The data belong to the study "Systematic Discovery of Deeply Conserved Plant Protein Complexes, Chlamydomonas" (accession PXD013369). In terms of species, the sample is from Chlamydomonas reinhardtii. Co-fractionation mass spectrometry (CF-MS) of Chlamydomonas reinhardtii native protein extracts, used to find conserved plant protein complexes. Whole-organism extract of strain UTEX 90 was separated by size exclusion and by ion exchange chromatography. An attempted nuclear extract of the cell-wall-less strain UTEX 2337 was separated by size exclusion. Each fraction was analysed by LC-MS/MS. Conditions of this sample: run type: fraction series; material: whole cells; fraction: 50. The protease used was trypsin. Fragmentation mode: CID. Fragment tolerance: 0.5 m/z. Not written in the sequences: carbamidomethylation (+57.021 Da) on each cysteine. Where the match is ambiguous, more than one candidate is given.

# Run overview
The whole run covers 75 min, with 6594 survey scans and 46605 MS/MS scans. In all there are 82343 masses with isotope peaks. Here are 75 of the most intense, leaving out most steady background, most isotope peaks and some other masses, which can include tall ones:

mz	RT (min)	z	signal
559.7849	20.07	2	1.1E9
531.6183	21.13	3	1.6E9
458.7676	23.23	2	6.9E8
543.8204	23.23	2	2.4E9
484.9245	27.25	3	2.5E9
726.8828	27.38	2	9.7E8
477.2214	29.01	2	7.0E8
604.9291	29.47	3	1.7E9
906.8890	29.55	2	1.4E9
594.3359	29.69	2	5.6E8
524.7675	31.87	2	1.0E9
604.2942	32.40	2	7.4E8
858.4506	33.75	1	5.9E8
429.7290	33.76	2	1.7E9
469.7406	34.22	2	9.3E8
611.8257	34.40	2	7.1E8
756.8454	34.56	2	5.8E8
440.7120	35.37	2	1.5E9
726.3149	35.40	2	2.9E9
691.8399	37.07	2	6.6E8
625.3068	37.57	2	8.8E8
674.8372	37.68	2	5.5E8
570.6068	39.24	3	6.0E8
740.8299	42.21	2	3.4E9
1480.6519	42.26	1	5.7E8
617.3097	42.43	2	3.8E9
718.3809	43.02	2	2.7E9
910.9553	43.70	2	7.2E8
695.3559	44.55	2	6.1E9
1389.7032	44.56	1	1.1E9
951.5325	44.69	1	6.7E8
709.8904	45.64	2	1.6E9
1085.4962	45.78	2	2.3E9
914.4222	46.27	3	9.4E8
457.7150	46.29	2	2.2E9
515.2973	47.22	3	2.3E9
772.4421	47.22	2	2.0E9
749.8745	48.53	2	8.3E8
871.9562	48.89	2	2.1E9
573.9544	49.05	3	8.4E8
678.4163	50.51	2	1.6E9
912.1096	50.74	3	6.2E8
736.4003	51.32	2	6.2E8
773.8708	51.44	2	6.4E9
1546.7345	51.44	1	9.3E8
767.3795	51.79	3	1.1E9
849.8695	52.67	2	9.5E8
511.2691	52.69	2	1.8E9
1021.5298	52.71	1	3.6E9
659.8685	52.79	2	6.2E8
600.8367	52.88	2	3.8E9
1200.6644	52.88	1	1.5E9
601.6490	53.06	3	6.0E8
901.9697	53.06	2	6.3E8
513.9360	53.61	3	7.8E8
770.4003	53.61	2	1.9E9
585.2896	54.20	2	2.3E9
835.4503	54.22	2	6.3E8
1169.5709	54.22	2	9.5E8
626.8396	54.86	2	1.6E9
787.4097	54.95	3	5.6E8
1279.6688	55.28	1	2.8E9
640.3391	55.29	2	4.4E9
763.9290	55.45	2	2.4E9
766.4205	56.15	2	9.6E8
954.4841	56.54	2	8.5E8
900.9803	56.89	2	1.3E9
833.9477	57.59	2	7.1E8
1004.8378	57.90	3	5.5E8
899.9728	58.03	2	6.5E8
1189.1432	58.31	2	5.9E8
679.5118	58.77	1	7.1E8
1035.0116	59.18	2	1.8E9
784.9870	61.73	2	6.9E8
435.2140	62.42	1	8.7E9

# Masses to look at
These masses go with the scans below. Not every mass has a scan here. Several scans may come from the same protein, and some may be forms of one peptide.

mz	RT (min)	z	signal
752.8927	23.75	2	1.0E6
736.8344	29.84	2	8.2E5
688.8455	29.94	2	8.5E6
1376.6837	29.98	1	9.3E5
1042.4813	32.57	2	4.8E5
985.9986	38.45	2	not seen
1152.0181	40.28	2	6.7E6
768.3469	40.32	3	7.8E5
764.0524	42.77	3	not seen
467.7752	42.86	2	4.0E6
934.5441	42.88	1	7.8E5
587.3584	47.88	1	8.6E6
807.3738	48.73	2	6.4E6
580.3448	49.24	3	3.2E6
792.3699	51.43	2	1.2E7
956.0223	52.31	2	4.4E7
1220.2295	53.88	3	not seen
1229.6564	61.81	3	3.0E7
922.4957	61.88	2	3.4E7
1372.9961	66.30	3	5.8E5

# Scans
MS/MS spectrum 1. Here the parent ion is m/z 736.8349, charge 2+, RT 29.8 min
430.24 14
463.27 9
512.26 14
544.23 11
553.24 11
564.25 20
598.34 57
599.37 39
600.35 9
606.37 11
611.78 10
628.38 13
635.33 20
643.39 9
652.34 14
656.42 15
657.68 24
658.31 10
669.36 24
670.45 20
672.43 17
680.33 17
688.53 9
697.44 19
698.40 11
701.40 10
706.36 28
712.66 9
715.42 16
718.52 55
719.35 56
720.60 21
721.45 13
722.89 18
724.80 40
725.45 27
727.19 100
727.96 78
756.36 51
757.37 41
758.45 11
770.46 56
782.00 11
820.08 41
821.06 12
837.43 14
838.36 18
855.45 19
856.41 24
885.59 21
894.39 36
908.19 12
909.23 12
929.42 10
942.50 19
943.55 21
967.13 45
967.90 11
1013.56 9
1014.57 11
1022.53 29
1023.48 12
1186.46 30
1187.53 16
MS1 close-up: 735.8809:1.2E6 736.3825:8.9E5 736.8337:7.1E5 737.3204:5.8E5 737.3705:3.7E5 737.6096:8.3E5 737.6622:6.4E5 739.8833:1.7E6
Call: SYTVQGMAATCQR
Conf.: high
Alternative assignments: none found
Peaks accounted for: 463.27 y3 | 564.25 y4 | 635.33 y5 | 706.36 y6 | 837.43 y7 | 894.39 y8 | 1022.53 y9 | 611.78 y11^2 | 838.36 b8 | 1023.48 y9+i

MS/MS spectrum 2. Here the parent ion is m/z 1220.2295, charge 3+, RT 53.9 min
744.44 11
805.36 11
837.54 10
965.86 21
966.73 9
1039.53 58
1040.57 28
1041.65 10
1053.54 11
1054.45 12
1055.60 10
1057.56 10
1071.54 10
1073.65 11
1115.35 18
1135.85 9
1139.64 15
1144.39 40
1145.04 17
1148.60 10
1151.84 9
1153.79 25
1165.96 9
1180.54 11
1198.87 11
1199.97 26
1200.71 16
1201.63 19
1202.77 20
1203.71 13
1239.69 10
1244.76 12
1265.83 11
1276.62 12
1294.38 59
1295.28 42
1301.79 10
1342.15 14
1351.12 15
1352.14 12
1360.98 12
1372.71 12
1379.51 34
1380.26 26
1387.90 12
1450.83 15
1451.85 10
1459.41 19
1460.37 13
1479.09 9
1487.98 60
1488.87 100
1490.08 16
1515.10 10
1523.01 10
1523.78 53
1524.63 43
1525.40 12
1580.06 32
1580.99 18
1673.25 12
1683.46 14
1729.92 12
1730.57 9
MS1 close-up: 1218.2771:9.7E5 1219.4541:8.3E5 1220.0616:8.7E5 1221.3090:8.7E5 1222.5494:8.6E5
Call: TVNGQLAGCGIGDQ[Deamidated]PNECLWTFTVPHPDSPDFK
Conf.: low
Alternative assignments: TVNGQLAGCGIGDQPN[Deamidated]ECLWTFTVPHPDSPDFK (very low)
The fragments leave the site open.
Peaks accounted for under the best match: 805.36 y7 | 1039.53 y9 | 1239.69 y11 | 744.44 y13^2 | 837.54 y14^2 | 1144.39 y19^2 | 1294.38 y22^2 | 1351.12 y23^2 | 1379.51 y24^2 | 1523.78 y27^2 | 1580.06 y28^2 | 1673.25 y30^2 | 1729.92 y31^2 | 1153.79 y31^3 | 1071.54 b11 | 1372.71 b14 | 1683.46 b31^2 | 1053.54 b11-H2O | 1054.45 b11-NH3 | 1201.63 b22-H2O^2 | 1301.79 b24-H2O^2 | 1487.98 y26^2 or y13 | 1040.57 y9+i | 1055.60 b11-NH3+i

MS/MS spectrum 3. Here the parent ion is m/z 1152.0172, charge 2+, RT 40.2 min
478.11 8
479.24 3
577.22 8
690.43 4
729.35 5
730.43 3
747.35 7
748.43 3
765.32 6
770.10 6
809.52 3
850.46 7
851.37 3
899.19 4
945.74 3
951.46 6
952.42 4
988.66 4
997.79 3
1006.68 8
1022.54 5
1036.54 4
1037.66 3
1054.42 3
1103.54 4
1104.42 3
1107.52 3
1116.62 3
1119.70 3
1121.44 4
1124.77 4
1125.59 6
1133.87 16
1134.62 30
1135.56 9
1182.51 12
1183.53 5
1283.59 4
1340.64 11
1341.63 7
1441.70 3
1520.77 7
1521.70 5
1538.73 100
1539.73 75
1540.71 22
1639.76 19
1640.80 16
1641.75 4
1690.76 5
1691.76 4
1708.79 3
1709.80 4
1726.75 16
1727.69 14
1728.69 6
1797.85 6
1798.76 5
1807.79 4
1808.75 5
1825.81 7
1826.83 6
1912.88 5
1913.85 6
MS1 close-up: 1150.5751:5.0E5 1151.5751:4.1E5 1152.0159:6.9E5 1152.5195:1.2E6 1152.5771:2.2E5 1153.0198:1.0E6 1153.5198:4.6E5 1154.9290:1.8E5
Call: YQVDASTPTGTCATCIVSSER
Conf.: high
Alternative assignments: none found
Peaks accounted for: 478.11 y4 | 690.43 y6 | 850.46 y7 | 951.46 y8 | 1022.54 y9 | 1182.51 y10 | 1283.59 y11 | 1340.64 y12 | 1441.70 y13 | 1538.73 y14 | 770.10 y14^2 | 1639.76 y15 | 1006.68 y19^2 | 765.32 b7 | 1121.44 b11 | 1825.81 b17 | 1520.77 y14-H2O | 747.35 b7-H2O | 1103.54 b11-H2O | 1807.79 b17-H2O | 577.22 b5 or y5 | 1726.75 y16 or b16 | 479.24 y4+i | 851.37 y7+i | 952.42 y8+i | 1183.53 y10+i | 1341.63 y12+i | 1539.73 y14+i | 1640.80 y15+i | 1826.83 b17+i

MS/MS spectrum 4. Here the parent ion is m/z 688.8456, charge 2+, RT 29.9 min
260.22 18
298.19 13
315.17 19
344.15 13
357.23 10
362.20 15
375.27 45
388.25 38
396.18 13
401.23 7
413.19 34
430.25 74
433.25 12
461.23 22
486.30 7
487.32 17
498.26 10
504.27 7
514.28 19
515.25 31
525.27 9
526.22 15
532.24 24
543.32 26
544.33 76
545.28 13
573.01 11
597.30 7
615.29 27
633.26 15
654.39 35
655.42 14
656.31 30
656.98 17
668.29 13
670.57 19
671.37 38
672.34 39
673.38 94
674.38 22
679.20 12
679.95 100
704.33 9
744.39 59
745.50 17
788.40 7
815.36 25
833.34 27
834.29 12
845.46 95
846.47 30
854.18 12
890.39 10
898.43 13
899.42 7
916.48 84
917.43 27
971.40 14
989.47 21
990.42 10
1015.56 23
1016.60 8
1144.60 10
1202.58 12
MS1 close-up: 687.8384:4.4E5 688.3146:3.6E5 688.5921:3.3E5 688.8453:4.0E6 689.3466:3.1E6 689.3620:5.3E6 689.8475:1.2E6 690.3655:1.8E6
Call: MTEVATAEGVNVR
Conf.: high
Alternative assignments: none found
Peaks accounted for: 388.25 y3 | 487.32 y4 | 544.33 y5 | 673.38 y6 | 744.39 y7 | 845.46 y8 | 916.48 y9 | 1015.56 y10 | 1144.60 y11 | 573.01 y11^2 | 362.20 b3 | 461.23 b4 | 532.24 b5 | 633.26 b6 | 704.33 b7 | 833.34 b8 | 890.39 b9 | 989.47 b10 | 1202.58 b12 | 526.22 y5-H2O | 656.31 y6-NH3 | 898.43 y9-H2O | 344.15 b3-H2O | 514.28 b5-H2O | 615.29 b6-H2O | 815.36 b8-H2O | 971.40 b10-H2O | 433.25 a4 | 504.27 a5 | 679.95 p-H2O^2 | 545.28 y5+i | 674.38 y6+i | 745.50 y7+i | 834.29 b8+i | 846.47 y8+i | 917.43 y9+i | 990.42 b10+i | 1016.60 y10+i

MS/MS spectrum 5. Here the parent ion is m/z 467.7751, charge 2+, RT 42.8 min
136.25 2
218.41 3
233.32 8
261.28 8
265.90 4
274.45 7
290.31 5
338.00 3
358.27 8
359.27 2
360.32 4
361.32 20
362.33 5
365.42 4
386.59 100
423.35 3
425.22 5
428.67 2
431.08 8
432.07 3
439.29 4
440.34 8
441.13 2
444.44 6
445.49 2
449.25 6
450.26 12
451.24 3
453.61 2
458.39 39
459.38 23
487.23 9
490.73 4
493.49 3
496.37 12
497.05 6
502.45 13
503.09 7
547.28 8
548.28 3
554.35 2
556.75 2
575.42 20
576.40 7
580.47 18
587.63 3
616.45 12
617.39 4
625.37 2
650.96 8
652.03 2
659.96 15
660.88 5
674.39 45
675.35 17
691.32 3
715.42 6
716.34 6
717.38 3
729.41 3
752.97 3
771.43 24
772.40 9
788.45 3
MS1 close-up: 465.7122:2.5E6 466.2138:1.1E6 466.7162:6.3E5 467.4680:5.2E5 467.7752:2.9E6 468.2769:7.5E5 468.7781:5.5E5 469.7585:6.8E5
Call: YPVMLLAK
Conf.: high
Alternative assignments: none found
Peaks accounted for: 444.44 y4 | 575.42 y5 | 674.39 y6 | 771.43 y7 | 386.59 y7^2 | 261.28 b2 | 360.32 b3 | 788.45 b7 | 458.39 p-H2O^2 | 445.49 y4+i | 675.35 y6+i | 772.40 y7+i

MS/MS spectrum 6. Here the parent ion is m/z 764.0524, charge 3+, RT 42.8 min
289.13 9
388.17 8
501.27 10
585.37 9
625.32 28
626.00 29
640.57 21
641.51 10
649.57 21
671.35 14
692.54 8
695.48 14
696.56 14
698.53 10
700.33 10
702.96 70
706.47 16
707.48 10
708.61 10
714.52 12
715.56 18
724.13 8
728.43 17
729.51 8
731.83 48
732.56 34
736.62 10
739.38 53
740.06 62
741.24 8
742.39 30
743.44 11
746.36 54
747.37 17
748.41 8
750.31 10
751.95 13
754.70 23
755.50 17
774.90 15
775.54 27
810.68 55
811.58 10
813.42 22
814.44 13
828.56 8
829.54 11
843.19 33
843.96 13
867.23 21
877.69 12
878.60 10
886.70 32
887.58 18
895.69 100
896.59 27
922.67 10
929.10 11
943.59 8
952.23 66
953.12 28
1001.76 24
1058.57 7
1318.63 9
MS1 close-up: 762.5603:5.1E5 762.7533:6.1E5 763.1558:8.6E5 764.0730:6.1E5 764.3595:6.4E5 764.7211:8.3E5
Call: CGAVLGLAAPMPPAHVTNAEASR
Conf.: fairly high
Alternative assignments: none found
Peaks accounted for: 625.32 y12^2 | 739.38 y14^2 | 774.90 y15^2 | 810.68 y16^2 | 867.23 y17^2 | 895.69 y18^2 | 952.23 y19^2 | 1001.76 y20^2 | 289.13 b3 | 388.17 b4 | 501.27 b5 | 671.35 b7 | 742.39 b8 | 813.42 b9 | 1058.57 b22^2 | 886.70 y18-H2O^2 | 724.13 b8-H2O | 743.44 b8+i | 814.44 b9+i

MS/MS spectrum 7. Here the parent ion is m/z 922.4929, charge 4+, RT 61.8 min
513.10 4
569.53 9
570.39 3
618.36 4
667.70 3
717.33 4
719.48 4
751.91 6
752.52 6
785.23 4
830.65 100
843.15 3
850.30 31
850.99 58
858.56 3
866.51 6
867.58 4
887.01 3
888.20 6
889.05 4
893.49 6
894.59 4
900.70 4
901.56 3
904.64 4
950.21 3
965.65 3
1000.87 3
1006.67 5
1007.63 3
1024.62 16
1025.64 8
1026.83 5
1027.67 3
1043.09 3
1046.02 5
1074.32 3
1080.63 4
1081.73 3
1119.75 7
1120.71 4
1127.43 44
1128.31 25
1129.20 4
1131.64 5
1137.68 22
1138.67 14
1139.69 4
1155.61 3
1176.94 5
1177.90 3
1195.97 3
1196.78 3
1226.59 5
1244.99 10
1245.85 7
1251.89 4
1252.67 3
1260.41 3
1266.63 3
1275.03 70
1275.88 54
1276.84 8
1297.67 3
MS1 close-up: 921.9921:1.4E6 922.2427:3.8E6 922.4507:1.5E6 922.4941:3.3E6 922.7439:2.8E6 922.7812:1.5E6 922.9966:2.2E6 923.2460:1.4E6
Call: ATAGGPLASAGGLLPVVPAGAALMGGIALVSHCAEADTLK via the M+2 peak
Conf.: fairly high
Alternative assignments: none found
Peaks accounted for: 1131.64 y10 | 1127.43 y23^2 | 1275.03 y26^2 | 850.30 y26^3 | 1024.62 b13 | 1137.68 b14 | 569.53 b14^2 | 893.49 b12-H2O | 894.59 b12-H2O+i | 1025.64 b13+i | 1138.67 b14+i

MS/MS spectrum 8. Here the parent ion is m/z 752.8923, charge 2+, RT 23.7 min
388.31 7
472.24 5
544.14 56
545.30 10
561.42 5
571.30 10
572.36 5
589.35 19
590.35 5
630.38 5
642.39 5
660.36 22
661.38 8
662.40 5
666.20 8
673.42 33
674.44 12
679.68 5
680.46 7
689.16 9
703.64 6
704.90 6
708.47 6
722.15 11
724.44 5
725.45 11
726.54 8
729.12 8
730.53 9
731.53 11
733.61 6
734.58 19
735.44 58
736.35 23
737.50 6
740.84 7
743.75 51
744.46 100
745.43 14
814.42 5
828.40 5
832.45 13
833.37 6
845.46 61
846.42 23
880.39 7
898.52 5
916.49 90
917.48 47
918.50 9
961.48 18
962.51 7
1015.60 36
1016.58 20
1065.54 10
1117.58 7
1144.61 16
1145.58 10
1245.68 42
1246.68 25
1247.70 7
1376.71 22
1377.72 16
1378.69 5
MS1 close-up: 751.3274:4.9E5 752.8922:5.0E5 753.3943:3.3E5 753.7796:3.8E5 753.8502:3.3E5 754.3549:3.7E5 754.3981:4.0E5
Against scan 4, the neutral mass is about 128.09 Da heavier. Recurring here: that scan's y3, y6, y7, y8, y9, y10 and y11. Moved by the same mass: that scan's b4 to 589.35 (b5 here), b5 to 660.36 (b6 here), b7 to 832.45 (b8 here), b8 to 961.48 (b9 here), b10 to 1117.58 (b11 here).
Call: KMTEVATAEGVNVR
Conf.: high
Alternative assignments: none found
Peaks accounted for: 388.31 y3 | 673.42 y6 | 744.46 y7 | 845.46 y8 | 916.49 y9 | 1015.60 y10 | 1144.61 y11 | 1245.68 y12 | 1376.71 y13 | 689.16 y13^2 | 589.35 b5 | 660.36 b6 | 832.45 b8 | 961.48 b9 | 1117.58 b11 | 828.40 y8-NH3 | 898.52 y9-H2O | 472.24 b4-H2O | 571.30 b5-H2O | 642.39 b6-H2O | 814.42 b8-H2O | 561.42 a5 | 743.75 p-H2O^2 | 590.35 b5+i | 661.38 b6+i | 674.44 y6+i | 745.43 y7+i | 833.37 b8+i | 846.42 y8+i | 917.48 y9+i | 962.51 b9+i | 1016.58 y10+i | 1145.58 y11+i | 1246.68 y12+i | 1377.72 y13+i

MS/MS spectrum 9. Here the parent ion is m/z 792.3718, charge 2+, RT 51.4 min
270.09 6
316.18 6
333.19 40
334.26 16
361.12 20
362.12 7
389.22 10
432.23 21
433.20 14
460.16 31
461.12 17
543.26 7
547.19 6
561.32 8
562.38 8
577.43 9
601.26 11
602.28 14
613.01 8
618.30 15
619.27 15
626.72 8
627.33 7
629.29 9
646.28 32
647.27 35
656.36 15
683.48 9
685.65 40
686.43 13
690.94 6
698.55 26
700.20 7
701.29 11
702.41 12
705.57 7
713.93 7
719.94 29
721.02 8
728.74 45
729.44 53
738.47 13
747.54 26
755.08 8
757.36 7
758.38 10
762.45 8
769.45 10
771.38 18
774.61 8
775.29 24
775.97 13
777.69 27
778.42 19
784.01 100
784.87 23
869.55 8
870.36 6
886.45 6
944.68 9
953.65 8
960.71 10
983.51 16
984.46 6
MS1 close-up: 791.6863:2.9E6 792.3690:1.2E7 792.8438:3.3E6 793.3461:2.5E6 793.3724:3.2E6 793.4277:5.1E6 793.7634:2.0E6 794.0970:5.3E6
Call: no confident match

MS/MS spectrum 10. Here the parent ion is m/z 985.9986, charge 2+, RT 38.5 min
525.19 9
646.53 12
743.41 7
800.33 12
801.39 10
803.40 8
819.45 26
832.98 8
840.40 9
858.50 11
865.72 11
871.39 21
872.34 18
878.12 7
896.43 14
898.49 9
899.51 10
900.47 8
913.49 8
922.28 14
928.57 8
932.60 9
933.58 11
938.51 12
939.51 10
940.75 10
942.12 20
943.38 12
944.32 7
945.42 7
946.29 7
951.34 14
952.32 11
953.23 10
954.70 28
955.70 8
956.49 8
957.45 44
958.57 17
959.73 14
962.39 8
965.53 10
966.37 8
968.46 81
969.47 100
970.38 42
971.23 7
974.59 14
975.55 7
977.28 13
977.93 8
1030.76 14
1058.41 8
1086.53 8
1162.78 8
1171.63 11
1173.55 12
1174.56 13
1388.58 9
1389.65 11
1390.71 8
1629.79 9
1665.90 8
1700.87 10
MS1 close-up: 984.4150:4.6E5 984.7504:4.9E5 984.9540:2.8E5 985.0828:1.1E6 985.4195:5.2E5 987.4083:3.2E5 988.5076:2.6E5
Call: LQDLLSGASSGAAGGGGSAAAPR
Conf.: fairly high
Alternative assignments: none found
Peaks accounted for: 743.41 y9 | 800.33 y10 | 871.39 y11 | 1086.53 y14 | 1173.55 y15 | 1388.58 y18 | 1171.63 b13 | 977.28 p-H2O^2

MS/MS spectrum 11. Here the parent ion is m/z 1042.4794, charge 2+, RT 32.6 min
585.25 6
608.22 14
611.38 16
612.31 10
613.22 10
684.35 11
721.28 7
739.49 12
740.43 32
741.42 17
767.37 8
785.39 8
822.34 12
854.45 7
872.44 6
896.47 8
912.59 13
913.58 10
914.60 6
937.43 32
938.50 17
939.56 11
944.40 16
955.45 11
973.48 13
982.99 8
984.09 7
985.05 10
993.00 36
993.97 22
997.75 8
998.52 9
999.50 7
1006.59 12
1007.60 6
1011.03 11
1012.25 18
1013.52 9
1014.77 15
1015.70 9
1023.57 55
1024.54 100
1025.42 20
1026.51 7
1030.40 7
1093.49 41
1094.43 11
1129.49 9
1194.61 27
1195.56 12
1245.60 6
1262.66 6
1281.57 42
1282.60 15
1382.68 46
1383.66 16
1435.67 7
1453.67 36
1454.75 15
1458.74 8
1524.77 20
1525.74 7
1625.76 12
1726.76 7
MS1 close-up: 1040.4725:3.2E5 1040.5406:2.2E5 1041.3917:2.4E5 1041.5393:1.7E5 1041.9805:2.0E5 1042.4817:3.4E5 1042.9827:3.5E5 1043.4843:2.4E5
Call: TGAGATTAATSTGVDTICASDR
Conf.: high
Alternative assignments: none found
Peaks accounted for: 608.22 y5 | 721.28 y6 | 822.34 y7 | 937.43 y8 | 1093.49 y10 | 1194.61 y11 | 1281.57 y12 | 1382.68 y13 | 1453.67 y14 | 1524.77 y15 | 1625.76 y16 | 1726.76 y17 | 1262.66 b15 | 1435.67 y14-H2O | 982.99 y21-H2O^2 | 684.35 b9-H2O | 785.39 b10-H2O | 872.44 b11-H2O | 973.48 b12-H2O | 1030.40 b13-H2O | 1129.49 b14-H2O | 1245.60 b15-NH3 | 1458.74 b17-H2O | 938.50 y8+i | 1094.43 y10+i | 1195.56 y11+i | 1282.60 y12+i | 1383.66 y13+i | 1454.75 y14+i | 1525.74 y15+i

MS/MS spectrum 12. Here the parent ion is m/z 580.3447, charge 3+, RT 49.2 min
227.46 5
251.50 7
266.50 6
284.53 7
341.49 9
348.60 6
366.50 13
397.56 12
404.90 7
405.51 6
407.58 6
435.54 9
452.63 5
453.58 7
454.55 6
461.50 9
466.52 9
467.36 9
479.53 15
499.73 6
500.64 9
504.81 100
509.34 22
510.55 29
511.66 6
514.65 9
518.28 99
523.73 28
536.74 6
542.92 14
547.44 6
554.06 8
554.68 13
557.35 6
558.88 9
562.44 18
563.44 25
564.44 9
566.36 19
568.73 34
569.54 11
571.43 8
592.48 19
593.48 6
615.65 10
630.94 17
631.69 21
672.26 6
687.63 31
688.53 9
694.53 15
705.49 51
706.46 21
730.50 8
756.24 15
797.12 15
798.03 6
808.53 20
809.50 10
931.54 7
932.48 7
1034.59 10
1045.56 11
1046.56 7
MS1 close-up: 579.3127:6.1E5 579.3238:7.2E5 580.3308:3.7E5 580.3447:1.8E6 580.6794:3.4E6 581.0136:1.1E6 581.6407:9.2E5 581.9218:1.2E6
Call: LDHLLLPENLALLHK
Conf.: high
Alternative assignments: none found
Peaks accounted for: 397.56 y3 | 510.55 y4 | 694.53 y6 | 808.53 y7 | 404.90 y7^2 | 1034.59 y9 | 518.28 y9^2 | 630.94 y11^2 | 687.63 y12^2 | 756.24 y13^2 | 542.92 y14^3 | 366.50 b3 | 479.53 b4 | 592.48 b5 | 705.49 b6 | 931.54 b8 | 466.52 b8^2 | 1045.56 b9 | 523.73 b9^2 | 615.65 b11^2 | 672.26 b12^2 | 797.12 b14^2 | 563.44 y5-H2O | 514.65 b9-H2O^2 | 511.66 y4+i | 564.44 y5-H2O+i | 593.48 b5+i | 706.46 b6+i | 809.50 y7+i | 1046.56 b9+i

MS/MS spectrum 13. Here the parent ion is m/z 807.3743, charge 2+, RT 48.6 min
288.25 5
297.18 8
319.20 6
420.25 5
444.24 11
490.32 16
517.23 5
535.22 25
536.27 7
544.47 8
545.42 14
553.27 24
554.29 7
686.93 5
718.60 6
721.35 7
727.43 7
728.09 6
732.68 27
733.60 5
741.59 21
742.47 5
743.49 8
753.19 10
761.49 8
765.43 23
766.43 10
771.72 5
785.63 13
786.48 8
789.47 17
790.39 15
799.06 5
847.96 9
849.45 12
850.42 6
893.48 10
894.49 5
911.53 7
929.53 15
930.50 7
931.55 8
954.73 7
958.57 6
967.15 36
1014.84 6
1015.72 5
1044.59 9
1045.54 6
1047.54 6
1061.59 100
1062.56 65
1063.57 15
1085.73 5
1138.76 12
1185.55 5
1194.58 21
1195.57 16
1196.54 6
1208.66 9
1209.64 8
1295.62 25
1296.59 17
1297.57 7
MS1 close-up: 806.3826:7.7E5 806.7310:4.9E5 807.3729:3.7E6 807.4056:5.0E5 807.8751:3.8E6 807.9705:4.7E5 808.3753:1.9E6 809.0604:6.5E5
Call: SGCTFPAKPTFTWN
Conf.: high
Alternative assignments: none found
Peaks accounted for: 319.20 y2 | 420.25 y3 | 765.43 y6 | 893.48 y7 | 1061.59 y9 | 1208.66 y10 | 553.27 b5 | 721.35 b7 | 849.45 b8 | 1047.54 b10 | 1194.58 b11 | 1295.62 b12 | 741.59 b13^2 | 1044.59 y9-NH3 | 535.22 b5-H2O | 929.53 b9-NH3 | 554.29 b5+i | 766.43 y6+i | 850.42 b8+i | 894.49 y7+i | 930.50 b9-NH3+i | 1045.54 y9-NH3+i | 1062.56 y9+i | 1195.57 b11+i | 1209.64 y10+i | 1296.59 b12+i

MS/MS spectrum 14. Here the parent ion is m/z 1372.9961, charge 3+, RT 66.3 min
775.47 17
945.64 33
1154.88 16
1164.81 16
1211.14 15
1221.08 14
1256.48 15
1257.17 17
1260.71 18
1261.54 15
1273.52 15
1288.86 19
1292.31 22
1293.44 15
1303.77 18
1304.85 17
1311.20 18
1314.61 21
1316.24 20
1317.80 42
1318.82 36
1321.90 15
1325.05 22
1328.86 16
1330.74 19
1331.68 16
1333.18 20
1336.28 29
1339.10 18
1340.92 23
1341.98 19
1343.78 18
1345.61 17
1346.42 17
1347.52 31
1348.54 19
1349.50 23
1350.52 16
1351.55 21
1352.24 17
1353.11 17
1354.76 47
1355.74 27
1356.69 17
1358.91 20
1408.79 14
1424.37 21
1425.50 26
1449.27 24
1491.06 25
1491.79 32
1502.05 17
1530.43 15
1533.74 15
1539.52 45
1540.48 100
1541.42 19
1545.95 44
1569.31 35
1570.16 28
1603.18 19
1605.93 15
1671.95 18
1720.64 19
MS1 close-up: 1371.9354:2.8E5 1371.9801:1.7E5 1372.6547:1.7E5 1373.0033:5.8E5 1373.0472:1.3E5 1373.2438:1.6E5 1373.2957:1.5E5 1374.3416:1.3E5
Call: VLMDSMPYIDFLFGN[Deamidated]EIEAAALAASEGWEGLSLEEVAK
Conf.: very low
Alternative assignments: VLMDSMPYIDFLFGNEIEAAALAASEGWEGLSLEEVAK via the M+1 peak (very low)
A deamidated peptide is hard to tell from a heavier isotope of the unmodified one.
Peaks accounted for under the best match: 775.47 y7 | 945.64 y9 | 1260.71 y11 | 1317.80 y12 | 1533.74 y14 | 1273.52 y25^2 | 1257.17 b23^2 | 1336.28 b25^2 | 1671.95 b31^2 | 1261.54 y11+i | 1318.82 y12+i

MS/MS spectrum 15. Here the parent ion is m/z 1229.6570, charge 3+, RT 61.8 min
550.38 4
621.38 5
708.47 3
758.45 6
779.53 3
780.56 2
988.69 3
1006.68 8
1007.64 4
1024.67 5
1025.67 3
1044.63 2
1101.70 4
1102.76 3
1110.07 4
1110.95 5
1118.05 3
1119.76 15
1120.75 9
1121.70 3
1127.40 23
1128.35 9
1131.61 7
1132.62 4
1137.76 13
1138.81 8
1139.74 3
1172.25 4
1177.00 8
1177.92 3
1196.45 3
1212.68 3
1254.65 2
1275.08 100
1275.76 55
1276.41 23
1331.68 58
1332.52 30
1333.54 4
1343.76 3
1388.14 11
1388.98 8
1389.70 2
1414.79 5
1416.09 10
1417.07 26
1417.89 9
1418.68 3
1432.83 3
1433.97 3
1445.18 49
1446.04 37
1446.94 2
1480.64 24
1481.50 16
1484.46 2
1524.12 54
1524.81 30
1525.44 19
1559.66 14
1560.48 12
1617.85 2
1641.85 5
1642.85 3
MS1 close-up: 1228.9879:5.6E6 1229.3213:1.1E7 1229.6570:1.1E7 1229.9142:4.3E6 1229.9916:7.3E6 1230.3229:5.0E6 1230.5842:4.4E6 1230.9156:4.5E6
Call: ATAGGPLASAGGLLPVVPAGAALMGGIALVSHCAEADTLK via the M+2 peak
Conf.: fairly high
Alternative assignments: none found
Peaks accounted for: 1044.63 y9 | 1131.61 y10 | 1343.76 y12 | 1641.85 y16 | 1177.00 y24^2 | 1275.08 y26^2 | 1331.68 y27^2 | 1388.14 y28^2 | 1416.09 y29^2 | 1445.18 y30^2 | 1480.64 y31^2 | 1524.12 y32^2 | 1559.66 y33^2 | 1024.67 b13 | 1137.76 b14 | 1432.83 b17 | 1389.70 b32^2 | 550.38 b7-H2O | 621.38 b8-H2O | 1006.68 b13-H2O | 1119.76 b14-H2O | 1127.40 y23^2 or b27-H2O^2 | 1007.64 b13-H2O+i | 1025.67 b13+i | 1120.75 b14-H2O+i | 1132.62 y10+i | 1138.81 b14+i | 1433.97 b17+i | 1642.85 y16+i

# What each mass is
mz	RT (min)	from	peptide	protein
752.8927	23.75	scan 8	KMTEVATAEGVNVR	Adenosine kinase (A0A2K3DZ72)
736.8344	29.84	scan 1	SYTVQGMAATCQR	Pherophorin domain-containing protein (A0A2K3CXE4)
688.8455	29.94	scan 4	MTEVATAEGVNVR	Adenosine kinase (A0A2K3DZ72)
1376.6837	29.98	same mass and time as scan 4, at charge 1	MTEVATAEGVNVR	Adenosine kinase (A0A2K3DZ72)
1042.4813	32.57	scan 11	TGAGATTAATSTGVDTICASDR	Pherophorin domain-containing protein (A0A2K3CXE4)
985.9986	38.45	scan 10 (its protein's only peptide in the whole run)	LQDLLSGASSGAAGGGGSAAAPR	RAP domain-containing protein (A0A2K3CWR8) (rests on one peptide)
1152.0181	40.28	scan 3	YQVDASTPTGTCATCIVSSER	Adenosine kinase (A0A2K3DZ72)
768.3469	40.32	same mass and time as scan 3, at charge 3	YQVDASTPTGTCATCIVSSER	Adenosine kinase (A0A2K3DZ72)
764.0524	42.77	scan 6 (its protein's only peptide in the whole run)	CGAVLGLAAPMPPAHVTNAEASR	RRM domain-containing protein (A0A2K3D6A2) (rests on one peptide)
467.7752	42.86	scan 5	YPVMLLAK	Adenosine kinase (A0A2K3DZ72)
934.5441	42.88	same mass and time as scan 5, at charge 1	YPVMLLAK	Adenosine kinase (A0A2K3DZ72)
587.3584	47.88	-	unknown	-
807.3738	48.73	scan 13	SGCTFPAKPTFTWN	Adenosine kinase (A0A2K3DZ72)
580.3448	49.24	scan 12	LDHLLLPENLALLHK	Adenosine kinase (A0A2K3DZ72)
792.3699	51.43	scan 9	unknown	-
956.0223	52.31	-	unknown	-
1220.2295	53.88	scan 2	TVNGQLAGCGIGDQ[Deamidated]PNECLWTFTVPHPDSPDFK (only a guess)	Pherophorin domain-containing protein (A0A2K3CXE4), if the peptide is right
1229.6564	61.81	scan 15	ATAGGPLASAGGLLPVVPAGAALMGGIALVSHCAEADTLK via the M+2 peak	Pherophorin domain-containing protein (A0A2K3CXE4)
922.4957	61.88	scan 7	ATAGGPLASAGGLLPVVPAGAALMGGIALVSHCAEADTLK via the M+2 peak	Pherophorin domain-containing protein (A0A2K3CXE4)
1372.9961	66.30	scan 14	VLMDSMPYIDFLFGN[Deamidated]EIEAAALAASEGWEGLSLEEVAK (only a guess)	Adenosine kinase (A0A2K3DZ72), if the peptide is right

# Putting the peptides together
- Scans 1, 7, 11 and 15: 3 peptides of Pherophorin domain-containing protein (CHLRE_14g612633v5, A0A2K3CXE4). These scans cover residues 178-190, 2123-2162 and 10062-10083 of its 10698 residues. Scan 2 may belong here too.
- Scans 3, 4, 5, 8, 12 and 13: 6 peptides of Adenosine kinase (CHLRE_03g204601v5, A0A2K3DZ72). These scans cover residues 12-46, 60-74, 197-204 and 249-262 of its 262 residues. Scan 14 may belong here too.